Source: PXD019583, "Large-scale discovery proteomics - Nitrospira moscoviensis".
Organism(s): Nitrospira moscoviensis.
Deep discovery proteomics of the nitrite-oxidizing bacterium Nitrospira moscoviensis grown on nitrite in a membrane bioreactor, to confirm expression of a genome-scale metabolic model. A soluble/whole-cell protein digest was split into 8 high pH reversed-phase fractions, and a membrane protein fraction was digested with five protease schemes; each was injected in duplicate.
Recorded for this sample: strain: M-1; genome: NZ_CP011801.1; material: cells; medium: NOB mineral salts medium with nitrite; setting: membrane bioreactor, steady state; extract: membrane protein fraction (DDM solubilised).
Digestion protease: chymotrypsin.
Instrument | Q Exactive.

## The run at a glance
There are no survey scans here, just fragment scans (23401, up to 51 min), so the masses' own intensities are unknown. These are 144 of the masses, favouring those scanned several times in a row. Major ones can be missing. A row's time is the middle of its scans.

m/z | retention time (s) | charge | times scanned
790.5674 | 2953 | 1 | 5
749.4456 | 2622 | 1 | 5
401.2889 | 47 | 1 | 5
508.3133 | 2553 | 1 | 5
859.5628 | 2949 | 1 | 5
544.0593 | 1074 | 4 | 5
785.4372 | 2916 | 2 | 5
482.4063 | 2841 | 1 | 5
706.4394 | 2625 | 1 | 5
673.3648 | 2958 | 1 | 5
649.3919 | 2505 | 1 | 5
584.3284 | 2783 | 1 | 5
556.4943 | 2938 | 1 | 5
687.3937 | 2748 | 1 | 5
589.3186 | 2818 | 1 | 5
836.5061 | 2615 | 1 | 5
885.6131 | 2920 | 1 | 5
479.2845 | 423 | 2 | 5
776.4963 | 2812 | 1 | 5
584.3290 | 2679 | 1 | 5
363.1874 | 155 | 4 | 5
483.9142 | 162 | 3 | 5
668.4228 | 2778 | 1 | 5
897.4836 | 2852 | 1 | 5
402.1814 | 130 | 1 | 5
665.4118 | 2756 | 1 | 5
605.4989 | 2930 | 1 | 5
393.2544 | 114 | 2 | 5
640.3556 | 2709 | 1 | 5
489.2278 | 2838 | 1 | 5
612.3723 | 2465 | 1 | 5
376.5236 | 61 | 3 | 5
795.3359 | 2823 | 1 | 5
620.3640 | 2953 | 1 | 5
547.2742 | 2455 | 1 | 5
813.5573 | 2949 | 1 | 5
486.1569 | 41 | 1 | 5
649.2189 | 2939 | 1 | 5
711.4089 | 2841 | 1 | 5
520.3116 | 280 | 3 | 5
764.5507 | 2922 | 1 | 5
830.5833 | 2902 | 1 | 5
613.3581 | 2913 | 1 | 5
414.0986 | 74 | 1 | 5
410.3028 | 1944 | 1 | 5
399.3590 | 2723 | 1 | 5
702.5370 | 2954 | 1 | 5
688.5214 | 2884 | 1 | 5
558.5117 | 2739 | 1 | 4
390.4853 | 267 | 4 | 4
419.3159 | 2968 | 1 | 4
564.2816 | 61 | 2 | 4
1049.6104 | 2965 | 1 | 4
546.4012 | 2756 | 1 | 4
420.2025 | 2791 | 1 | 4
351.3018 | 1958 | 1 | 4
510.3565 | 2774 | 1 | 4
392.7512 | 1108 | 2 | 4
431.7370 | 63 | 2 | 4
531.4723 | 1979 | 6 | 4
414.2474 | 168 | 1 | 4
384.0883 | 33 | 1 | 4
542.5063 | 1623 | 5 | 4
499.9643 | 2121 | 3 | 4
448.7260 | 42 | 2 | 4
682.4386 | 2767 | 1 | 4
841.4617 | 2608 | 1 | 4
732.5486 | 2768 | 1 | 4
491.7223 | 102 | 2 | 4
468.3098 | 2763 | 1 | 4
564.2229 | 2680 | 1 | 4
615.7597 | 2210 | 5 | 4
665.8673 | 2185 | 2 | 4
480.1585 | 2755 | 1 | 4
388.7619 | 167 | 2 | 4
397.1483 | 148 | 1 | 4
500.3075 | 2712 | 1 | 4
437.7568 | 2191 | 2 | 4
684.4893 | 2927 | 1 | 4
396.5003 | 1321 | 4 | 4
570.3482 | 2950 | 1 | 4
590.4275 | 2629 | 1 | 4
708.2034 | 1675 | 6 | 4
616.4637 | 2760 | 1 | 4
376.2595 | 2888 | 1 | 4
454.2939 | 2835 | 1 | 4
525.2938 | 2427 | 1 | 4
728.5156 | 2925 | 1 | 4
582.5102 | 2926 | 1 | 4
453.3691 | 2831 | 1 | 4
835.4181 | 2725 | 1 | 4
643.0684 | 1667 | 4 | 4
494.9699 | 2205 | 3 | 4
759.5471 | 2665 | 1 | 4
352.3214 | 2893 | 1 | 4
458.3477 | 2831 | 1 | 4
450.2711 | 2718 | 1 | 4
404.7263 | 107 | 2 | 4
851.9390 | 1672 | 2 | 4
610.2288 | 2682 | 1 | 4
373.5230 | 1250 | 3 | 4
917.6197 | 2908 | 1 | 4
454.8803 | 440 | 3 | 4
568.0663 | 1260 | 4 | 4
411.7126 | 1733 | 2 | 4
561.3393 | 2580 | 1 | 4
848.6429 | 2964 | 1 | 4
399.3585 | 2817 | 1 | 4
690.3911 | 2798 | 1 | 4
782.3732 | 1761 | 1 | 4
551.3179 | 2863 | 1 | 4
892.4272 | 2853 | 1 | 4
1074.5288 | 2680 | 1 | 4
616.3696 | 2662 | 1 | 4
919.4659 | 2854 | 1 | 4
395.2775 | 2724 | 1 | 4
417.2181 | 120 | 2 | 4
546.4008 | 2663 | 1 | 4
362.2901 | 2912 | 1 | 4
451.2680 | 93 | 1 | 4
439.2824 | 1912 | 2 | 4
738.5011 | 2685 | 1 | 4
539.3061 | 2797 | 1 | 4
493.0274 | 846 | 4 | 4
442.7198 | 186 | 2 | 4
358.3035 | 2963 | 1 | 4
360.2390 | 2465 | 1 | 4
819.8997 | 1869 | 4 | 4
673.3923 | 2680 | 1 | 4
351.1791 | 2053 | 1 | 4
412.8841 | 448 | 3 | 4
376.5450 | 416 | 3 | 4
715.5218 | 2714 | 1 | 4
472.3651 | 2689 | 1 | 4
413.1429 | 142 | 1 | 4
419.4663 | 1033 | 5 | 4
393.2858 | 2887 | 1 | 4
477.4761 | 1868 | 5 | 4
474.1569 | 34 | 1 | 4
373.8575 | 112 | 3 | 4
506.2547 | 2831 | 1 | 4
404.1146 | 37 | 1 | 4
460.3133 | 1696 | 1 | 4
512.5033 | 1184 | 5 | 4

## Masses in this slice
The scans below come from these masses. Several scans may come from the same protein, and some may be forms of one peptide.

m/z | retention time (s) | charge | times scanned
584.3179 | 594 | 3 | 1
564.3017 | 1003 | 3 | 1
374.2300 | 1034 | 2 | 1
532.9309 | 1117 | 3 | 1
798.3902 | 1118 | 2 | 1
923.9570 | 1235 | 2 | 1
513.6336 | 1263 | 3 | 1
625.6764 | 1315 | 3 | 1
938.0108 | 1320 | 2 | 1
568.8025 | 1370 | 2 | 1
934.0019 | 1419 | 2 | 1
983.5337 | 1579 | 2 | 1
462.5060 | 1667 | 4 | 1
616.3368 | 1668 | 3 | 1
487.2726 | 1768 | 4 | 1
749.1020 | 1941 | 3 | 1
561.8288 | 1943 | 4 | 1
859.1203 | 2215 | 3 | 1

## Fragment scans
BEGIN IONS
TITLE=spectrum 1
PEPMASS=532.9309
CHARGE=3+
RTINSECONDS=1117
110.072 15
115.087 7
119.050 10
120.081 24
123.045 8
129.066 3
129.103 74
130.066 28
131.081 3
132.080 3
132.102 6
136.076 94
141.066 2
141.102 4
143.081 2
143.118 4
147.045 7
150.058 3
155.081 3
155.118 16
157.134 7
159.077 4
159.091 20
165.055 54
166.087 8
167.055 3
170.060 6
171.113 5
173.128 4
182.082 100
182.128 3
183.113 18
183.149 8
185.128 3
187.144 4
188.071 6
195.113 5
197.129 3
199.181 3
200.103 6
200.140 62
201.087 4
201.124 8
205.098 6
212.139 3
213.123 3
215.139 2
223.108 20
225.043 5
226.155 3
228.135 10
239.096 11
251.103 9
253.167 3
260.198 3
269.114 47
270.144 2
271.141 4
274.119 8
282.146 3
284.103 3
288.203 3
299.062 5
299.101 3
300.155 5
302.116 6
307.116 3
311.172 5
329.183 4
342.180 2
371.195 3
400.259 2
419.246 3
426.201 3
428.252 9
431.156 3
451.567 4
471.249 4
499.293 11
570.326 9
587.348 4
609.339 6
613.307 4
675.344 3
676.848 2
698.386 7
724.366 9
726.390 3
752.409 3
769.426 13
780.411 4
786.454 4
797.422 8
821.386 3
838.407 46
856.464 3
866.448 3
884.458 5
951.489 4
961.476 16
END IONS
Fragment matches:
- 182.082: y1
- 269.114: y2
- 200.140: b2
- 329.183: b3
- 428.252: b4
- 499.293: b5
- 570.326: b6
- 698.386: b7
- 769.426: b8
- 251.103: y2-H2O
- 182.128: b2-H2O
- 183.113: b2-NH3
- 311.172: b3-H2O
- 400.259: a4
- 271.141: internal AAQ
- 282.146: internal AEV-H2O
- 300.155: internal AEV
- 342.180: internal AAQA
- 371.195: internal AEVA
- 431.156: internal DWE
- 136.076: imm(Y)
- 159.091: imm(W)
Potential peptides:
* KAEVAAQAKDWESY picked at isotope +1 (prob. 0.99)
From: Lipoprotein LPP20-like domain-containing protein (NITMOv2_3175, A0A0K2GFE9)

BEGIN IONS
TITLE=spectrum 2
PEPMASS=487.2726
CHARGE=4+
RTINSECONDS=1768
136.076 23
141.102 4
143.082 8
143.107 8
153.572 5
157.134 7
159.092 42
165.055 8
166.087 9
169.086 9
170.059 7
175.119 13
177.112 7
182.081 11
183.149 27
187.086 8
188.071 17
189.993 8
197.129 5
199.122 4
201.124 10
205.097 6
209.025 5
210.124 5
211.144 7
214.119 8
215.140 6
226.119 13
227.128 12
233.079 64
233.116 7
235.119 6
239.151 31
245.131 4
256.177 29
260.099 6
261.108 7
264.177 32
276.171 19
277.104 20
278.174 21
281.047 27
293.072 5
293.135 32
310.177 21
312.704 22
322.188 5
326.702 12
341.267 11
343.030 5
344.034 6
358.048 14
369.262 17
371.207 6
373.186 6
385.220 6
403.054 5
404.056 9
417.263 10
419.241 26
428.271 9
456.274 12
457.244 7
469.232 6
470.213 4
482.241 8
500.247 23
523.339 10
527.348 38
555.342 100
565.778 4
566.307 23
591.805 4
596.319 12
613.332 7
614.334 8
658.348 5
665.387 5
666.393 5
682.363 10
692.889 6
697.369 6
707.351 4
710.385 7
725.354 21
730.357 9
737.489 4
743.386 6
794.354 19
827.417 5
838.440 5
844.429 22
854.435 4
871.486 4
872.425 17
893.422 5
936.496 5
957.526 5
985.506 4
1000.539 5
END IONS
Fragment matches:
- 182.081: y1
- 310.177: y2
- 457.244: y3
- 682.363: y5
- 256.177: b2
- 369.262: b3
- 555.342: b4
- 278.174: b4 2+
- 326.702: b5 2+
- 239.151: b2-NH3
- 341.267: a3
- 527.348: a4
- 371.207: internal VRD
- 373.186: internal PQF
- 385.220: internal EVR
- 456.274: internal RLW
- 500.247: internal EVRD
- 710.385: internal PIEVRD
- 136.076: imm(Y)
- 159.092: imm(W)
Potential peptides:
* VRLWPIEVRDPQFKY (prob. 0.99)
From: Lipoprotein LPP20-like domain-containing protein (NITMOv2_3175, A0A0K2GFE9)

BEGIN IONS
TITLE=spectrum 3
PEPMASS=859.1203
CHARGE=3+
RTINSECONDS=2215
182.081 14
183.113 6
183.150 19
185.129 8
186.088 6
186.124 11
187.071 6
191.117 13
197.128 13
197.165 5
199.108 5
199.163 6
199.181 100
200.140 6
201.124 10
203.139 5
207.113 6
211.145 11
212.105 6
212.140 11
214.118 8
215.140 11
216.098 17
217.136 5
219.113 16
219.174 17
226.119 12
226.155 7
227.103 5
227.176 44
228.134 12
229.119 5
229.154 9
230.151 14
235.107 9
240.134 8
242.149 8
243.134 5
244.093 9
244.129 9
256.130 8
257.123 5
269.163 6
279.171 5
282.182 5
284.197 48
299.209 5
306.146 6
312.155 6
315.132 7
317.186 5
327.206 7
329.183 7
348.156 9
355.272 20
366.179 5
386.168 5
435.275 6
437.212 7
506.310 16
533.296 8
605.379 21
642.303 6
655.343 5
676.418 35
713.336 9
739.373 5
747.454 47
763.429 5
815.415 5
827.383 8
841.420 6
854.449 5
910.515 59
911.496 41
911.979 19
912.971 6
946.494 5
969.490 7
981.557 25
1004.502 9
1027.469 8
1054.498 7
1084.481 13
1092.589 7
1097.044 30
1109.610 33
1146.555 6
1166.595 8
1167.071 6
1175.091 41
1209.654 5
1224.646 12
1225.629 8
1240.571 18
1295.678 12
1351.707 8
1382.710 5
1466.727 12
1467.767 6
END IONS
Fragment matches:
- 279.171: y2
- 435.275: y3
- 506.310: y4
- 605.379: y5
- 676.418: y6
- 747.454: y7
- 910.515: y8
- 981.557: y9
- 1109.610: y10
- 1224.646: y11
- 1295.678: y12
- 854.449: y16 2+
- 1004.502: y19 2+
- 1097.044: y21 2+
- 1175.091: y23 2+
- 227.176: b2
- 284.197: b3
- 1209.654: b12
- 1351.707: b14
- 1466.727: b15
- 1092.589: y10-NH3
- 1166.595: y23-NH3 2+
- 199.181: a2
- 186.088: internal GQ
- 187.071: internal AD
- 207.113: internal AY-CO
- 214.118: internal GVG
- 216.098: internal DQ-CO
- 235.107: internal AY
- 242.149: internal AAV
- 244.093: internal DQ
- 257.123: internal GQA
- 306.146: internal AYA
- 315.132: internal QAD
- 327.206: internal IGVG
- 386.168: internal AADQ
Potential peptides:
* LIGVGQADNRNAAADQAYAAVARIF (prob. 0.99)
From: Lipoprotein LPP20-like domain-containing protein (NITMOv2_3175, A0A0K2GFE9)

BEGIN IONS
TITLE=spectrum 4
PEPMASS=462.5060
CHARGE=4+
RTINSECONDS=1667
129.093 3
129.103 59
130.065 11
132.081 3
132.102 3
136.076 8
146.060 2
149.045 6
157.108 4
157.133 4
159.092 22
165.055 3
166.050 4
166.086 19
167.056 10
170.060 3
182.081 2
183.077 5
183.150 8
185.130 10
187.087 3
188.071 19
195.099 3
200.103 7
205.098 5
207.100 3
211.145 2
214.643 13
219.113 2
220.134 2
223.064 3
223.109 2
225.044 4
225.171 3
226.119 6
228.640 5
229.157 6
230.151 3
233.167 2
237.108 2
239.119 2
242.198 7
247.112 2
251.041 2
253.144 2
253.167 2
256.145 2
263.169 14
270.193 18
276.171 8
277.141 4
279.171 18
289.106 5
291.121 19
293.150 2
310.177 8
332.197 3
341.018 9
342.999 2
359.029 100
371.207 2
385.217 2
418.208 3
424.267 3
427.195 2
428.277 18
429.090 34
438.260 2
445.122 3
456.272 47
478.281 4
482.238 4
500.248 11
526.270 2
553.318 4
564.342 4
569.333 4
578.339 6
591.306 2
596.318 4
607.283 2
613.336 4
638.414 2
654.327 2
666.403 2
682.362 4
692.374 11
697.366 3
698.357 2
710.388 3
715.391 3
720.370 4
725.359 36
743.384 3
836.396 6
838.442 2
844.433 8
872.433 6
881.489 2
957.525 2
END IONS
Compared with scan 2, the neutral mass is about 99.07 Da lighter. The peaks in common include scan 2's y1, y2 and y5. Shifted by that mass, divided by the ion's charge: scan 2's b3 to 270.193 (b2 here), b4 to 456.272 (b3 here), b4 2+ to 228.640 (b3 2+ here).
Fragment matches:
- 182.081: y1
- 310.177: y2
- 293.150: y4 2+
- 682.362: y5
- 591.306: y9 2+
- 270.193: b2
- 456.272: b3
- 228.640: b3 2+
- 553.318: b4
- 666.403: b5
- 253.167: b2-NH3
- 438.260: b3-H2O
- 242.198: a2
- 428.277: a3
- 638.414: a5
- 136.076: imm(Y)
- 159.092: imm(W)
Potential peptides:
* RLWPIEVRDPQFKY (prob. 0.99)
From: Lipoprotein LPP20-like domain-containing protein (NITMOv2_3175, A0A0K2GFE9)

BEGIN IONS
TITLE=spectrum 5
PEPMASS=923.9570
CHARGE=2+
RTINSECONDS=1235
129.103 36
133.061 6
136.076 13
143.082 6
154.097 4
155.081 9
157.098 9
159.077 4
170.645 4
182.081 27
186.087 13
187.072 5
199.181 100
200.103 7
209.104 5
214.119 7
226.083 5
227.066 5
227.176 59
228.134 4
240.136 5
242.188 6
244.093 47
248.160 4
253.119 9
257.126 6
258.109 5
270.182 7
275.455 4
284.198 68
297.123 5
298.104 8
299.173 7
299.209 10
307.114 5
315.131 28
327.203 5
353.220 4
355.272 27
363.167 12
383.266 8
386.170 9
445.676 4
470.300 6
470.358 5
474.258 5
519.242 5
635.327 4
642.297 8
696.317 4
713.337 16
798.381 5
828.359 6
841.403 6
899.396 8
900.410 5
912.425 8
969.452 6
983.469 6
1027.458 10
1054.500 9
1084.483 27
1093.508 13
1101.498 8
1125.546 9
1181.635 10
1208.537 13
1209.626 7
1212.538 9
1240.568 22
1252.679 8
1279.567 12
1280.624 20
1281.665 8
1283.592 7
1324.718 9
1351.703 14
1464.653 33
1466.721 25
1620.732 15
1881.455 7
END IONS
Against scan 3, the neutral mass is about 728.44 Da lighter. Recurring here: that scan's b2, b3, b14 and b15. Shifted by that mass: that scan's y8 to 182.081 (y1 here), y9 to 253.119 (y2 here).
Fragment matches:
- 182.081: y1
- 253.119: y2
- 1093.508: y10
- 1208.537: y11
- 1279.567: y12
- 1464.653: y14
- 1620.732: y16
- 227.176: b2
- 284.198: b3
- 383.266: b4
- 1209.626: b12
- 1351.703: b14
- 1466.721: b15
- 363.167: y3-H2O
- 199.181: a2
- 355.272: a4
- 1181.635: a12
- 129.103: internal GV-CO
- 143.082: internal AA
- 157.098: internal GV
- 159.077: internal AD-CO
- 186.087: internal GQ
- 187.072: internal AD
- 200.103: internal QA
- 214.119: internal GVG
- 244.093: internal DQ
- 257.126: internal GQA
- 258.109: internal AAD
- 270.182: internal IGV
- 315.131: internal QAD
- 327.203: internal IGVG
- 386.170: internal AADQ
- 136.076: imm(Y)
Potential peptides:
* LIGVGQADNRNAAADQAY (prob. 0.99)
From: Lipoprotein LPP20-like domain-containing protein (NITMOv2_3175, A0A0K2GFE9)

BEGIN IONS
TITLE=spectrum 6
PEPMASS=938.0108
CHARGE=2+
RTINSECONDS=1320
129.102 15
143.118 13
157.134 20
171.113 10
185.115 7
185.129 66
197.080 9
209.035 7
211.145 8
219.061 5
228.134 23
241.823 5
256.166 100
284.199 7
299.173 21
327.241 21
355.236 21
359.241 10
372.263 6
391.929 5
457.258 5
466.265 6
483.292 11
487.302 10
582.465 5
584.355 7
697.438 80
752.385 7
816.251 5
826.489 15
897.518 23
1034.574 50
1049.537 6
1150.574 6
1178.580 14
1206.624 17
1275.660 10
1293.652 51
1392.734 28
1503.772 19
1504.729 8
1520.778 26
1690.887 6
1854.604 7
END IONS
Fragment matches:
- 359.241: y3
- 487.302: y4
- 697.438: y6
- 826.489: y7
- 897.518: y8
- 1034.574: y9
- 1206.624: y11
- 1293.652: y12
- 1392.734: y13
- 1520.778: y14
- 1690.887: y16
- 185.129: b2
- 256.166: b3
- 355.236: b4
- 483.292: b5
- 1049.537: b11
- 1178.580: b12
- 1275.660: y12-H2O
- 1503.772: y14-NH3
- 752.385: y14-NH3 2+
- 466.265: b5-NH3
- 157.134: a2
- 327.241: a4
- 143.118: internal AV-CO
- 171.113: internal AV
- 211.145: internal PI
- 228.134: internal VQ
- 284.199: internal LAV
- 299.173: internal AVQ
Potential peptides:
* ALAVQVSGDHAEPIQRAL (prob. 0.99)
From: Lipoprotein LPP20-like domain-containing protein (NITMOv2_3175, A0A0K2GFE9)

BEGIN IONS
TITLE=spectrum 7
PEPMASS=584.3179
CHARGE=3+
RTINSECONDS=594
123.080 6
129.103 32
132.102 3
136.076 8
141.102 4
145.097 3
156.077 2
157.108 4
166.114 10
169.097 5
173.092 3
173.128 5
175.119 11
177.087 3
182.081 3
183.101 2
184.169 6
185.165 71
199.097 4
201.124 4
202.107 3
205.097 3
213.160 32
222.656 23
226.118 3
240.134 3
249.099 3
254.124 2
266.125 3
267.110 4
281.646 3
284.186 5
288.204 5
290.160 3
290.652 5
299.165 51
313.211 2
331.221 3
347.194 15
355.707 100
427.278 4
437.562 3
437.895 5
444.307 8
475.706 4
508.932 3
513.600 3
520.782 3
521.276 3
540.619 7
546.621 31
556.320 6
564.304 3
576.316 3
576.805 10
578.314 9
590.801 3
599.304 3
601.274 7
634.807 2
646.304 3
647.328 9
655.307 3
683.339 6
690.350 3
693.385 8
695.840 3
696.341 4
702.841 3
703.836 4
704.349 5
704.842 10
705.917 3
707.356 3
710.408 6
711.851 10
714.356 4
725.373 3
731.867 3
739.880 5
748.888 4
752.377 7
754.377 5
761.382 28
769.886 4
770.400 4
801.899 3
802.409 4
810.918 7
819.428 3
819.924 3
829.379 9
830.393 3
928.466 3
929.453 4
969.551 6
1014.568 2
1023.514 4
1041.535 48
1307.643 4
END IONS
Fragment matches:
- 132.102: y1
- 288.204: y2
- 444.307: y3
- 222.656: y3 2+
- 710.408: y5
- 355.707: y5 2+
- 513.600: y13 3+
- 819.428: y14 2+
- 546.621: y14 3+
- 213.160: b2
- 1041.535: b10
- 521.276: b10 2+
- 1307.643: b12
- 427.278: y3-NH3
- 556.320: y4-NH3
- 693.385: y5-NH3
- 347.194: y5-NH3 2+
- 647.328: y11-NH3 2+
- 711.851: y12-NH3 2+
- 761.382: y13-NH3 2+
- 810.918: y14-NH3 2+
- 185.165: a2
- 578.314: precursor-H2O 3+
- 249.099: internal HE-H2O
- 267.110: internal HE
- 313.211: internal RR
- 819.924: y14 2+ 13C
Potential peptides:
* LVVENRGSADHERRL (prob. 0.90)
From: Lipoprotein LPP20-like domain-containing protein (NITMOv2_3175, A0A0K2GFE9)

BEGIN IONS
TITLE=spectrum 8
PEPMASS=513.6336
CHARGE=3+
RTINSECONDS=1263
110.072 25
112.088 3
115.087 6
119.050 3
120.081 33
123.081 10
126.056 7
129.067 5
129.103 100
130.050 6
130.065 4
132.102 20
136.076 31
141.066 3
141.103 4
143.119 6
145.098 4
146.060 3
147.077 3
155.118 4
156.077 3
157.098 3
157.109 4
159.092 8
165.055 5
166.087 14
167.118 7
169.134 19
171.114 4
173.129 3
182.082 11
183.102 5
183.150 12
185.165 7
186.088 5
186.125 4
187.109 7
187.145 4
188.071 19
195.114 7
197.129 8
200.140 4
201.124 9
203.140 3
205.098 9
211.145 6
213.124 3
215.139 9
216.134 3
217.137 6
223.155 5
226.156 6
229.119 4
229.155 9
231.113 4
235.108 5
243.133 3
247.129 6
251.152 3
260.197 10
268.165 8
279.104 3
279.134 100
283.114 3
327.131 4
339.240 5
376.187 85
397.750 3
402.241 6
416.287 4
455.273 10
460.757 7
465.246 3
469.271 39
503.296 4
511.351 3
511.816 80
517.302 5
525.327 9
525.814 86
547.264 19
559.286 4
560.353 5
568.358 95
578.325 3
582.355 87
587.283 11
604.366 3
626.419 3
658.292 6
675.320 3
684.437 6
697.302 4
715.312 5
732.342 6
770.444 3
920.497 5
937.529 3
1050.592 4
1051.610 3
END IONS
Fragment matches:
- 182.082: y1
- 279.134: y2
- 376.187: y3
- 511.351: b4
- 937.529: b9
- 469.271: b9 2+
- 525.814: b10 2+
- 582.355: b11 2+
- 460.757: b9-NH3 2+
- 517.302: b10-NH3 2+
- 112.088: imm(R-NH3)
- 136.076: imm(Y)
Potential peptides:
* RVVRPSGQGLLPPY (prob. 0.90)
From: Lipoprotein LPP20-like domain-containing protein (NITMOv2_3175, A0A0K2GFE9)

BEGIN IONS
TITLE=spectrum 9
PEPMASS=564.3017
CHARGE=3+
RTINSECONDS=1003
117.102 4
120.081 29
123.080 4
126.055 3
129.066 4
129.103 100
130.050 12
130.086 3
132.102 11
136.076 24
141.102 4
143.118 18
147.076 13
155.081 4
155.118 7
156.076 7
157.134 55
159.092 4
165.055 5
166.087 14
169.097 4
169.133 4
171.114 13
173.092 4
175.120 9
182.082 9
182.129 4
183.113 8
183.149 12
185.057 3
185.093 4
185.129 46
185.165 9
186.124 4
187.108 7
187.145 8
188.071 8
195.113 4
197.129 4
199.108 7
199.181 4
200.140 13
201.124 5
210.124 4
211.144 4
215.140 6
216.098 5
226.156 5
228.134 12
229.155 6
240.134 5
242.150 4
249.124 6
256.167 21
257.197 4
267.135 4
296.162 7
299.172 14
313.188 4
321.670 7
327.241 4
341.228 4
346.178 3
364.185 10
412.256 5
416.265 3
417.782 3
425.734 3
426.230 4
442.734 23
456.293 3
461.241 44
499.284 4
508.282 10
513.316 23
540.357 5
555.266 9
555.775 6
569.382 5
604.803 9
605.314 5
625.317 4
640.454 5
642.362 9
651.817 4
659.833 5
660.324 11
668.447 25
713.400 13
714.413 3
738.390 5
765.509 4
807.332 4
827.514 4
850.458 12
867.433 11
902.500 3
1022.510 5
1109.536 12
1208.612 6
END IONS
Against scan 6, the neutral mass is about 184.12 Da lighter. The peaks in common include that scan's b2 and b3. Shifted by that mass: that scan's y3 to 175.120 (y1 here), y6 to 513.316 (y4 here), y7 to 642.362 (y5 here), y8 to 713.400 (y6 here), y9 to 850.458 (y7 here).
Fragment matches:
- 175.120: y1
- 416.265: y3
- 513.316: y4
- 642.362: y5
- 713.400: y6
- 850.458: y7
- 425.734: y7 2+
- 1022.510: y9
- 1109.536: y10
- 555.266: y10 2+
- 1208.612: y11
- 604.803: y11 2+
- 185.129: b2
- 256.167: b3
- 659.833: y12-H2O 2+
- 660.324: y12-NH3 2+
- 157.134: a2
- 299.172: internal AVQ
- 412.256: internal LAVQ
Potential peptides:
* ALAVQVSGDHAEPIQR (prob. 0.99)
From: Lipoprotein LPP20-like domain-containing protein (NITMOv2_3175, A0A0K2GFE9)

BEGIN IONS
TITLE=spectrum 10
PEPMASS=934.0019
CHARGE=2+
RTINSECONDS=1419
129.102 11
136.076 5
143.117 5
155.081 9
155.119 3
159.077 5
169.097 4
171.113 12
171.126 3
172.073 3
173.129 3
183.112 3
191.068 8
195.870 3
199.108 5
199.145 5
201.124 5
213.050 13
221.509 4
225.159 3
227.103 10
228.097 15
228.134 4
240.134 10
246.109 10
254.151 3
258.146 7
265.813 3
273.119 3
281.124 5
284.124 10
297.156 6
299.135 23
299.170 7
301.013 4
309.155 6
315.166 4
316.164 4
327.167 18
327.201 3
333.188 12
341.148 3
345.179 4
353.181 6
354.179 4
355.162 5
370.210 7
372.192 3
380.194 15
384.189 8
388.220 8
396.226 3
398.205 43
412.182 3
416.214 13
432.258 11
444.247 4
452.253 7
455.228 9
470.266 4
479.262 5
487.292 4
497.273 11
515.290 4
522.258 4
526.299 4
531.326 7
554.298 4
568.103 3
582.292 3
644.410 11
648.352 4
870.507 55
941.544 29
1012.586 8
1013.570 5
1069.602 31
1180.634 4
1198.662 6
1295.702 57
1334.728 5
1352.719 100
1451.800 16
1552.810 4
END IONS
Fragment matches:
- 333.188: y3
- 432.258: y4
- 531.326: y5
- 644.410: y6
- 870.507: y8
- 941.544: y9
- 1012.586: y10
- 1069.602: y11
- 1295.702: y13
- 648.352: y13 2+
- 1352.719: y14
- 1451.800: y15
- 171.113: b2
- 258.146: b3
- 315.166: b4
- 416.214: b5
- 159.077: y2-H2O
- 316.164: y3-NH3
- 526.299: y11-H2O 2+
- 1180.634: y12-H2O
- 240.134: b3-H2O
- 297.156: b4-H2O
- 398.205: b5-H2O
- 497.273: b6-H2O
- 554.298: b7-H2O
- 143.117: a2
- 388.220: a5
- 155.081: internal GP
- 169.097: internal AP
- 173.129: internal TV-CO
- 183.112: internal TV-H2O
- 199.108: internal PE-CO
- 199.145: internal VV
- 201.124: internal TV
- 227.103: internal PE
- 228.097: internal SGT-H2O
- 246.109: internal SGT
- 254.151: internal VGP
- 284.124: internal GPE
- 341.148: internal GPEG
- 345.179: internal SGTV
- 355.162: internal PEGA
Potential peptides:
* VASGTVGPEGAAPELVVRGT (prob. 0.99)
From: Lipoprotein LPP20-like domain-containing protein (NITMOv2_3175, A0A0K2GFE9)

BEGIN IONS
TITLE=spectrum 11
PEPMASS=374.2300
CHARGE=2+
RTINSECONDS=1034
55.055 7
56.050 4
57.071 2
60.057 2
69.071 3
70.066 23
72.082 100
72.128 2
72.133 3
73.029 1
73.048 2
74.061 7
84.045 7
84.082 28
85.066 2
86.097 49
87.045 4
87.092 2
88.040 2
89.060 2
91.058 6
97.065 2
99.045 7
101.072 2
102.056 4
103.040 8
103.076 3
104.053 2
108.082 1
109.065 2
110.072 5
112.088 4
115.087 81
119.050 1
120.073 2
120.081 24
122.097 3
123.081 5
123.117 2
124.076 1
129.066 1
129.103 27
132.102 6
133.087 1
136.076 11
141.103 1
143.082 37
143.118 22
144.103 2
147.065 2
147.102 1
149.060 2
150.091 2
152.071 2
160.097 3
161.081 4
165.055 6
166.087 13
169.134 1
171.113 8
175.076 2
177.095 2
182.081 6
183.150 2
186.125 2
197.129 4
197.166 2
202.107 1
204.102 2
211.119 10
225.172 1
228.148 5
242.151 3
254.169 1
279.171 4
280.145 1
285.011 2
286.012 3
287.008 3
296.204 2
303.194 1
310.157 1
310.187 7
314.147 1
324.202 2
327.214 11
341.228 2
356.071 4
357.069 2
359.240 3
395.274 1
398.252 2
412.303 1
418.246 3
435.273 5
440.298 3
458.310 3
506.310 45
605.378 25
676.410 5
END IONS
Against scan 3, the neutral mass is about 1827.89 Da lighter. The peaks in common include that scan's y2, y3, y4, y5 and y6.
Fragment matches:
- 166.087: y1
- 279.171: y2
- 435.273: y3
- 506.310: y4
- 605.378: y5
- 303.194: y5 2+
- 676.410: y6
- 143.082: b2
- 242.151: b3
- 418.246: y3-NH3
- 115.087: a2
- 143.118: internal AV-CO
- 171.113: internal AV
- 228.148: internal AR
- 327.214: internal VAR
- 341.228: internal ARI
- 398.252: internal AVAR
- 440.298: internal VARI
- 72.082: imm(V)
- 86.097: imm(L/I)
- 112.088: imm(R-NH3)
- 120.081: imm(F)
Potential peptides:
* AAVARIF (prob. 0.98)
From: Lipoprotein LPP20-like domain-containing protein (NITMOv2_3175, A0A0K2GFE9)

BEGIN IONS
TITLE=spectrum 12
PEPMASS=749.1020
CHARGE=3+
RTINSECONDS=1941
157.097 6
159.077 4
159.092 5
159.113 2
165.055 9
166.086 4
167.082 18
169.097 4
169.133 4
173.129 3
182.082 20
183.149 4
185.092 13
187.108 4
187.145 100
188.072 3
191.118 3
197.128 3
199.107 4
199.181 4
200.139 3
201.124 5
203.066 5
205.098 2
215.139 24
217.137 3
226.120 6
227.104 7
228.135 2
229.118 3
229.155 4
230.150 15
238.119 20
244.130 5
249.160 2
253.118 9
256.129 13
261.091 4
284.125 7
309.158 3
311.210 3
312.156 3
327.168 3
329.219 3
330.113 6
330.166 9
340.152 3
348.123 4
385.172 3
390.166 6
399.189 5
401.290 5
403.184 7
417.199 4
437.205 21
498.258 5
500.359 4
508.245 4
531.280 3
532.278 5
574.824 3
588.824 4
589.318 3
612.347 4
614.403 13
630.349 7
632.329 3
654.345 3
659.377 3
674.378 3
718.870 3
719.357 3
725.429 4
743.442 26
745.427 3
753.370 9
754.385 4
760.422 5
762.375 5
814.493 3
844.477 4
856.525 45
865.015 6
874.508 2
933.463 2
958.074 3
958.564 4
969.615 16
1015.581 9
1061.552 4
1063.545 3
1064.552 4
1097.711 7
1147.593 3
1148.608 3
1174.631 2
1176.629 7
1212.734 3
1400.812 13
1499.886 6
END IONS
Fragment matches:
- 401.290: y3
- 500.359: y4
- 614.403: y5
- 743.442: y6
- 856.525: y7
- 969.615: y8
- 1097.711: y9
- 1212.734: y10
- 1400.812: y12
- 1499.886: y13
- 814.493: y14 2+
- 865.015: y15 2+
- 958.074: y17 2+
- 1015.581: y18 2+
- 215.139: b2
- 330.166: b3
- 417.199: b4
- 844.477: b8
- 1147.593: b11
- 725.429: y6-H2O
- 197.128: b2-H2O
- 312.156: b3-H2O
- 399.189: b4-H2O
- 498.258: b5-H2O
- 187.145: a2
- 159.113: internal SV-CO
- 169.097: internal SV-H2O
- 173.129: internal VT-CO
- 187.108: internal SV
- 201.124: internal VT
- 203.066: internal DS
- 229.118: internal LD
- 230.150: internal TK
- 244.130: internal DK
- 311.210: internal VTK-H2O
- 329.219: internal VTK
- 403.184: internal DSVT
Potential peptides:
* TLDSVTKVSTDKILENVRIL picked at isotope +1 (prob. 0.99)
From: Lipoprotein LPP20-like domain-containing protein (NITMOv2_3175, A0A0K2GFE9)

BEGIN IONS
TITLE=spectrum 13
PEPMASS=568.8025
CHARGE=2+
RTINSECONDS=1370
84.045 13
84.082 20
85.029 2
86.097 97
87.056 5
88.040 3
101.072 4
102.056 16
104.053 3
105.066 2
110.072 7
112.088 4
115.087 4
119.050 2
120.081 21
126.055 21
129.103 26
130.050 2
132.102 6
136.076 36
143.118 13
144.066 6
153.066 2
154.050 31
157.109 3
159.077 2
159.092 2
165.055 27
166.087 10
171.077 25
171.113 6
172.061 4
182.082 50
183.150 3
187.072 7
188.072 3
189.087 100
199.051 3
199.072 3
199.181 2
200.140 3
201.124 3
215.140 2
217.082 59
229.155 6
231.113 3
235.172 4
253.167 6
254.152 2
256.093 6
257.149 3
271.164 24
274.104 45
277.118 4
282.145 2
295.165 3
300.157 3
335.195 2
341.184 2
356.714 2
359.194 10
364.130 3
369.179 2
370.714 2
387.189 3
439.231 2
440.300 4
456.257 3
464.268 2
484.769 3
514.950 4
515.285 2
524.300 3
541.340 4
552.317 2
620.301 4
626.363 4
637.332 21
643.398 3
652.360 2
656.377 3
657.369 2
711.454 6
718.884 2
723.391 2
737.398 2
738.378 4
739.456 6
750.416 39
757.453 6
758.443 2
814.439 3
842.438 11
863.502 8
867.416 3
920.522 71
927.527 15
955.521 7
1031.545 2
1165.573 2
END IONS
Fragment matches:
- 182.082: y1
- 295.165: y2
- 637.332: y5
- 750.416: y6
- 863.502: y7
- 920.522: y8
- 217.082: b2
- 274.104: b3
- 387.189: b4
- 656.377: b6
- 842.438: b8
- 955.521: b9
- 620.301: y5-NH3
- 1031.545: y9-H2O
- 199.072: b2-H2O
- 256.093: b3-H2O
- 369.179: b4-H2O
- 189.087: a2
- 359.194: a4
- 814.439: a8
- 927.527: a9
- 143.118: internal GL-CO
- 159.077: internal EG-CO
- 171.113: internal GL
- 187.072: internal EG
- 282.145: internal EGL-H2O
- 300.157: internal EGL
- 440.300: internal GLIR
- 456.257: internal IREG
- 84.045: imm(E-H2O)
- 86.097: imm(L/I)
- 102.056: imm(E)
- 112.088: imm(R-NH3)
- 136.076: imm(Y)
Potential peptides:
* SEGLIREGLY (prob. 0.99)
From: Lipoprotein LPP20-like domain-containing protein (NITMOv2_3175, A0A0K2GFE9)

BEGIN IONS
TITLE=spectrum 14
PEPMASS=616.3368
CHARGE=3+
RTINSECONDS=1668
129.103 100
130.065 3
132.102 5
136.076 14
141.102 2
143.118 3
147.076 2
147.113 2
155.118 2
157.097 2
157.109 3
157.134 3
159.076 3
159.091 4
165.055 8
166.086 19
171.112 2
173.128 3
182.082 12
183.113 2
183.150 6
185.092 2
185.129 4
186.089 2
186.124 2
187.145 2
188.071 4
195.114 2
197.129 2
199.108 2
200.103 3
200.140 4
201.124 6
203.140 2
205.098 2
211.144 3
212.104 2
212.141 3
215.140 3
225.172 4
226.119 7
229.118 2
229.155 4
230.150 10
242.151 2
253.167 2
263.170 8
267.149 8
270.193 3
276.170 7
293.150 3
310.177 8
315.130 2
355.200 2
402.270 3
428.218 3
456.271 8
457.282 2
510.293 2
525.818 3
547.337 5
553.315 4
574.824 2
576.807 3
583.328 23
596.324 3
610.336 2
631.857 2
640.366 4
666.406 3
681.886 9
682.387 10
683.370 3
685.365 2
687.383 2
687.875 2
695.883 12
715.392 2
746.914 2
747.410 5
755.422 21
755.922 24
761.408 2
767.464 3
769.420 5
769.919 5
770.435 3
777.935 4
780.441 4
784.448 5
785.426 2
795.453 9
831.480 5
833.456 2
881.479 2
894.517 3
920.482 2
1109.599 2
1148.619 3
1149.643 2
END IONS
Same neutral mass as scan 4, in a different charge state and at about the same time. The peaks in common include scan 4's b2, b3, b4, b5, y1, y2 and y4 2+.
Fragment matches:
- 182.082: y1
- 310.177: y2
- 293.150: y4 2+
- 270.193: b2
- 456.271: b3
- 553.315: b4
- 666.406: b5
- 795.453: b6
- 894.517: b7
- 525.818: b8 2+
- 583.328: b9 2+
- 631.857: b10 2+
- 695.883: b11 2+
- 769.420: b12 2+
- 833.456: b13 2+
- 147.076: y2-NH3 2+
- 253.167: b2-NH3
- 1148.619: b9-NH3
- 574.824: b9-NH3 2+
- 687.383: b11-NH3 2+
- 610.336: precursor-H2O 3+
- 136.076: imm(Y)
- 159.091: imm(W)
- 769.919: b12 2+ 13C
Potential peptides:
* RLWPIEVRDPQFKY (prob. 0.99)
From: Lipoprotein LPP20-like domain-containing protein (NITMOv2_3175, A0A0K2GFE9)

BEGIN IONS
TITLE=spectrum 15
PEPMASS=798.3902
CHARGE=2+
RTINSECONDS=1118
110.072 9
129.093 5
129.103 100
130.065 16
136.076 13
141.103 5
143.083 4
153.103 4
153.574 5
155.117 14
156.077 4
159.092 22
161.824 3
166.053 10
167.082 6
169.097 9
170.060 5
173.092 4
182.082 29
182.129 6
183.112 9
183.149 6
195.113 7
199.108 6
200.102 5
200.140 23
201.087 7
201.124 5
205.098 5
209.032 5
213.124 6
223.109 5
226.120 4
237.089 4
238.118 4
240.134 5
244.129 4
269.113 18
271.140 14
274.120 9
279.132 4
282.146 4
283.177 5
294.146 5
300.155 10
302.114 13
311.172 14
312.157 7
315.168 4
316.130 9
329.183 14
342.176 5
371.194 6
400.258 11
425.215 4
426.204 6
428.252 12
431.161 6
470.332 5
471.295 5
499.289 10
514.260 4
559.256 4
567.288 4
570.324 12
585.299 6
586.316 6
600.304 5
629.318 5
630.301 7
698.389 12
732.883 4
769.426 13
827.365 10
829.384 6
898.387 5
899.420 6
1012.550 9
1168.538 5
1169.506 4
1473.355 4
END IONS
Fragment matches:
- 182.082: y1
- 269.113: y2
- 827.365: y6
- 898.387: y7
- 1168.538: y10
- 200.140: b2
- 329.183: b3
- 428.252: b4
- 499.289: b5
- 570.324: b6
- 698.389: b7
- 769.426: b8
- 1012.550: b10
- 182.129: b2-H2O
- 183.112: b2-NH3
- 311.172: b3-H2O
- 312.157: b3-NH3
- 400.258: a4
- 471.295: a5
- 271.140: internal AAQ
- 282.146: internal AEV-H2O
- 300.155: internal AEV
- 315.168: internal AKD
- 342.176: internal AAQA
- 371.194: internal AEVA
- 431.161: internal DWE
- 559.256: internal KDWE
- 136.076: imm(Y)
- 159.092: imm(W)
Potential peptides:
* KAEVAAQAKDWESY (prob. 0.99)
From: Lipoprotein LPP20-like domain-containing protein (NITMOv2_3175, A0A0K2GFE9)

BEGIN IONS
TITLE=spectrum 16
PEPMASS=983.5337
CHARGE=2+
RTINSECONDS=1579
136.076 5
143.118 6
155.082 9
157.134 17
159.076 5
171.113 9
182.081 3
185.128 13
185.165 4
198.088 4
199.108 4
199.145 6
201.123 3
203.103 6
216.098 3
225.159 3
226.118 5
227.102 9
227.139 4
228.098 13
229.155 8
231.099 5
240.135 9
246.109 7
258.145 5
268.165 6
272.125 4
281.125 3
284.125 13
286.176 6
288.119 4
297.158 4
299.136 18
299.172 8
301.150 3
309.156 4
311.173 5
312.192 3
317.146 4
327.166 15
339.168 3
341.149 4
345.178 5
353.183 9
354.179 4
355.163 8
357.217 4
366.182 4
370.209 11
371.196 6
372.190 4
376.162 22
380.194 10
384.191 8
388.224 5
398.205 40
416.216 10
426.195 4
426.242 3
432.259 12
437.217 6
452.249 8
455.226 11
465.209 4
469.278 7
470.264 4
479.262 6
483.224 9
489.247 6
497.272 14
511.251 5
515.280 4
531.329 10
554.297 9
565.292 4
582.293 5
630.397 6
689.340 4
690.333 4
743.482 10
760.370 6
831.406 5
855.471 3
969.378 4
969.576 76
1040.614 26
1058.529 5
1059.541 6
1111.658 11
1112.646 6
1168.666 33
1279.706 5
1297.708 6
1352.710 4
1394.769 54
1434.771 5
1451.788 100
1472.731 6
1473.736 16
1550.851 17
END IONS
Relative to scan 10, this peptide measures about 99.06 Da heavier. Shared peaks include scan 10's b2, b3 and b5. Shifted by that mass: scan 10's y3 to 432.259 (y4 here), y4 to 531.329 (y5 here), y5 to 630.397 (y6 here), y6 to 743.482 (y7 here), y8 to 969.576 (y9 here).
Fragment matches:
- 432.259: y4
- 531.329: y5
- 630.397: y6
- 743.482: y7
- 969.576: y9
- 1040.614: y10
- 1111.658: y11
- 1168.666: y12
- 1297.708: y13
- 1394.769: y14
- 1451.788: y15
- 1550.851: y16
- 171.113: b2
- 258.145: b3
- 416.216: b5
- 515.280: b6
- 201.123: y2-H2O
- 1279.706: y13-H2O
- 1434.771: y15-NH3
- 240.135: b3-H2O
- 297.158: b4-H2O
- 398.205: b5-H2O
- 497.272: b6-H2O
- 554.297: b7-H2O
- 143.118: a2
- 388.224: a5
- 155.082: internal GP
- 159.076: internal AS
- 198.088: internal ASG-H2O
- 199.108: internal PE-CO
- 199.145: internal VV
- 216.098: internal ASG
- 227.102: internal PE
- 228.098: internal SGT-H2O
- 246.109: internal SGT
- 284.125: internal GPE
- 317.146: internal ASGT
- 341.149: internal GPEG
- 345.178: internal SGTV
- 355.163: internal PEGA
Potential peptides:
* VASGTVGPEGAAPELVVRGTV (prob. 0.99)
From: Lipoprotein LPP20-like domain-containing protein (NITMOv2_3175, A0A0K2GFE9)

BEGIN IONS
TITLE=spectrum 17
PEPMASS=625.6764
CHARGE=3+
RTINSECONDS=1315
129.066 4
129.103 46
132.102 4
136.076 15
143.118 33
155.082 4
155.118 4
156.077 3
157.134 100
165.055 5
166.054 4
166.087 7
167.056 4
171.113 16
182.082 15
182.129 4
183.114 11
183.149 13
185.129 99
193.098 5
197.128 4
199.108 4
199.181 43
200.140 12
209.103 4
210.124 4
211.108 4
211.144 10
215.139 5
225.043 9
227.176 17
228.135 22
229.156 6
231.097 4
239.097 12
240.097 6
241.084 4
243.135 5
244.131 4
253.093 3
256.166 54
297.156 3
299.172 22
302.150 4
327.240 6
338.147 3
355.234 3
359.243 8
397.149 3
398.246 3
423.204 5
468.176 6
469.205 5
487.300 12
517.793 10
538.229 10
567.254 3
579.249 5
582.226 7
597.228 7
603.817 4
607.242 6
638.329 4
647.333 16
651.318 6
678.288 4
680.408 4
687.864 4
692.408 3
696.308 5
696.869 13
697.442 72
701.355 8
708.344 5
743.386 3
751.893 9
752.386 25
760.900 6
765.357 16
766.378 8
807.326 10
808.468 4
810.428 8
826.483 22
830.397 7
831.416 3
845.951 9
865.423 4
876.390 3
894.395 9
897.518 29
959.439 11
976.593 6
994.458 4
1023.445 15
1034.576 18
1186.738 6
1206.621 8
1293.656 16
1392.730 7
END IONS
Same neutral mass as scan 6, in a different charge state and at about the same time. Shared peaks include that scan's y4, y6, y7, y8, y9, y11, y12 and y13.
Fragment matches:
- 132.102: y1
- 359.243: y3
- 487.300: y4
- 697.442: y6
- 826.483: y7
- 897.518: y8
- 1034.576: y9
- 517.793: y9 2+
- 1206.621: y11
- 603.817: y11 2+
- 1293.656: y12
- 647.333: y12 2+
- 1392.730: y13
- 696.869: y13 2+
- 760.900: y14 2+
- 810.428: y15 2+
- 845.951: y16 2+
- 185.129: b2
- 256.166: b3
- 355.234: b4
- 638.329: b13 2+
- 680.408: y6-NH3
- 808.468: y7-H2O
- 687.864: y13-H2O 2+
- 751.893: y14-H2O 2+
- 752.386: y14-NH3 2+
- 157.134: a2
- 327.240: a4
- 143.118: internal AV-CO
- 171.113: internal AV
- 183.149: internal PI-CO
- 200.140: internal VQ-CO
- 209.103: internal HA
- 211.144: internal PI
- 228.135: internal VQ
- 244.131: internal VSG
- 253.093: internal DH
- 299.172: internal AVQ
- 338.147: internal HAE
- 397.149: internal SGDH
Potential peptides:
* ALAVQVSGDHAEPIQRAL (prob. 0.99)
From: Lipoprotein LPP20-like domain-containing protein (NITMOv2_3175, A0A0K2GFE9)

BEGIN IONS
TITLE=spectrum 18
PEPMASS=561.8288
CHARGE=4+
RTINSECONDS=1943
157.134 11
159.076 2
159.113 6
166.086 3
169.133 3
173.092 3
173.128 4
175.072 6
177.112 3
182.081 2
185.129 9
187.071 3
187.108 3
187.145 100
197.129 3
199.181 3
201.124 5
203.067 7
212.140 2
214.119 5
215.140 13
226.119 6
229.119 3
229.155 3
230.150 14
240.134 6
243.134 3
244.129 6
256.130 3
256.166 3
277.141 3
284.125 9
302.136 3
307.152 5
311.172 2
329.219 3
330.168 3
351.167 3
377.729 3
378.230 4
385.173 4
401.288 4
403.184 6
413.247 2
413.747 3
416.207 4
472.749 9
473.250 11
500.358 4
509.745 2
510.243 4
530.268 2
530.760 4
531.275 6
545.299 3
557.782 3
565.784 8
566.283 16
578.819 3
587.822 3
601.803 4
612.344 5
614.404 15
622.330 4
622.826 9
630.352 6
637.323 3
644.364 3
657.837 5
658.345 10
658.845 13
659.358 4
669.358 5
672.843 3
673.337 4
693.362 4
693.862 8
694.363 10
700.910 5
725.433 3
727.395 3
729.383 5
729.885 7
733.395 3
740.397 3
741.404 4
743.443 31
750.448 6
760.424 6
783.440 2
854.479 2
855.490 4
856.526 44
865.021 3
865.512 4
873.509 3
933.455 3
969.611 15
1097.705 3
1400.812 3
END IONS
Fragment matches:
- 401.288: y3
- 500.358: y4
- 614.404: y5
- 743.443: y6
- 856.526: y7
- 969.611: y8
- 1097.705: y9
- 1400.812: y12
- 700.910: y12 2+
- 750.448: y13 2+
- 865.021: y15 2+
- 215.140: b2
- 330.168: b3
- 725.433: y6-H2O
- 197.129: b2-H2O
- 727.395: b7-H2O
- 565.784: b11-NH3 2+
- 187.145: a2
- 159.113: internal SV-CO
- 173.128: internal VT-CO
- 175.072: internal DS-CO
- 187.108: internal SV
- 201.124: internal VT
- 203.067: internal DS
- 212.140: internal TK-H2O
- 214.119: internal NV
- 229.119: internal LD
- 230.150: internal TK
- 243.134: internal LE
- 244.129: internal DK
- 284.125: internal DSV-H2O
- 302.136: internal DSV
- 329.219: internal VTK
- 403.184: internal DSVT
Potential peptides:
* TLDSVTKVSTDKILENVRIL (prob. 0.99)
From: Lipoprotein LPP20-like domain-containing protein (NITMOv2_3175, A0A0K2GFE9)

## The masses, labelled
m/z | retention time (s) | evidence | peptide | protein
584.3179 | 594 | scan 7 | LVVENRGSADHERRL | Lipoprotein LPP20-like domain-containing protein (A0A0K2GFE9)
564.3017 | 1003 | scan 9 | ALAVQVSGDHAEPIQR | Lipoprotein LPP20-like domain-containing protein (A0A0K2GFE9)
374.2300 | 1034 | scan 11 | AAVARIF | Lipoprotein LPP20-like domain-containing protein (A0A0K2GFE9)
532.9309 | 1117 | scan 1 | KAEVAAQAKDWESY picked at isotope +1 | Lipoprotein LPP20-like domain-containing protein (A0A0K2GFE9)
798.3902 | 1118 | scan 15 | KAEVAAQAKDWESY | Lipoprotein LPP20-like domain-containing protein (A0A0K2GFE9)
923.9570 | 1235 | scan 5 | LIGVGQADNRNAAADQAY | Lipoprotein LPP20-like domain-containing protein (A0A0K2GFE9)
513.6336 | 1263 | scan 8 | RVVRPSGQGLLPPY | Lipoprotein LPP20-like domain-containing protein (A0A0K2GFE9)
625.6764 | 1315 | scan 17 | ALAVQVSGDHAEPIQRAL | Lipoprotein LPP20-like domain-containing protein (A0A0K2GFE9)
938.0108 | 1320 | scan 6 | ALAVQVSGDHAEPIQRAL | Lipoprotein LPP20-like domain-containing protein (A0A0K2GFE9)
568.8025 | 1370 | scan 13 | SEGLIREGLY | Lipoprotein LPP20-like domain-containing protein (A0A0K2GFE9)
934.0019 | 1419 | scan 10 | VASGTVGPEGAAPELVVRGT | Lipoprotein LPP20-like domain-containing protein (A0A0K2GFE9)
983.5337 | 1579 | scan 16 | VASGTVGPEGAAPELVVRGTV | Lipoprotein LPP20-like domain-containing protein (A0A0K2GFE9)
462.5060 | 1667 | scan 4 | RLWPIEVRDPQFKY | Lipoprotein LPP20-like domain-containing protein (A0A0K2GFE9)
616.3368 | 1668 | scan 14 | RLWPIEVRDPQFKY | Lipoprotein LPP20-like domain-containing protein (A0A0K2GFE9)
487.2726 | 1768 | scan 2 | VRLWPIEVRDPQFKY | Lipoprotein LPP20-like domain-containing protein (A0A0K2GFE9)
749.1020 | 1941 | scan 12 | TLDSVTKVSTDKILENVRIL picked at isotope +1 | Lipoprotein LPP20-like domain-containing protein (A0A0K2GFE9)
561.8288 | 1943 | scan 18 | TLDSVTKVSTDKILENVRIL | Lipoprotein LPP20-like domain-containing protein (A0A0K2GFE9)
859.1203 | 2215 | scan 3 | LIGVGQADNRNAAADQAYAAVARIF | Lipoprotein LPP20-like domain-containing protein (A0A0K2GFE9)

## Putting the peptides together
- Scans 1, 2, 3, 4, 5, 6, 7, 8, 9, 10, 11, 12, 13, 14, 15, 16, 17 and 18: 14 peptides of Lipoprotein LPP20-like domain-containing protein (NITMOv2_3175, A0A0K2GFE9). These scans cover residues 49-122, 197-210 and 228-290 of its 376 residues.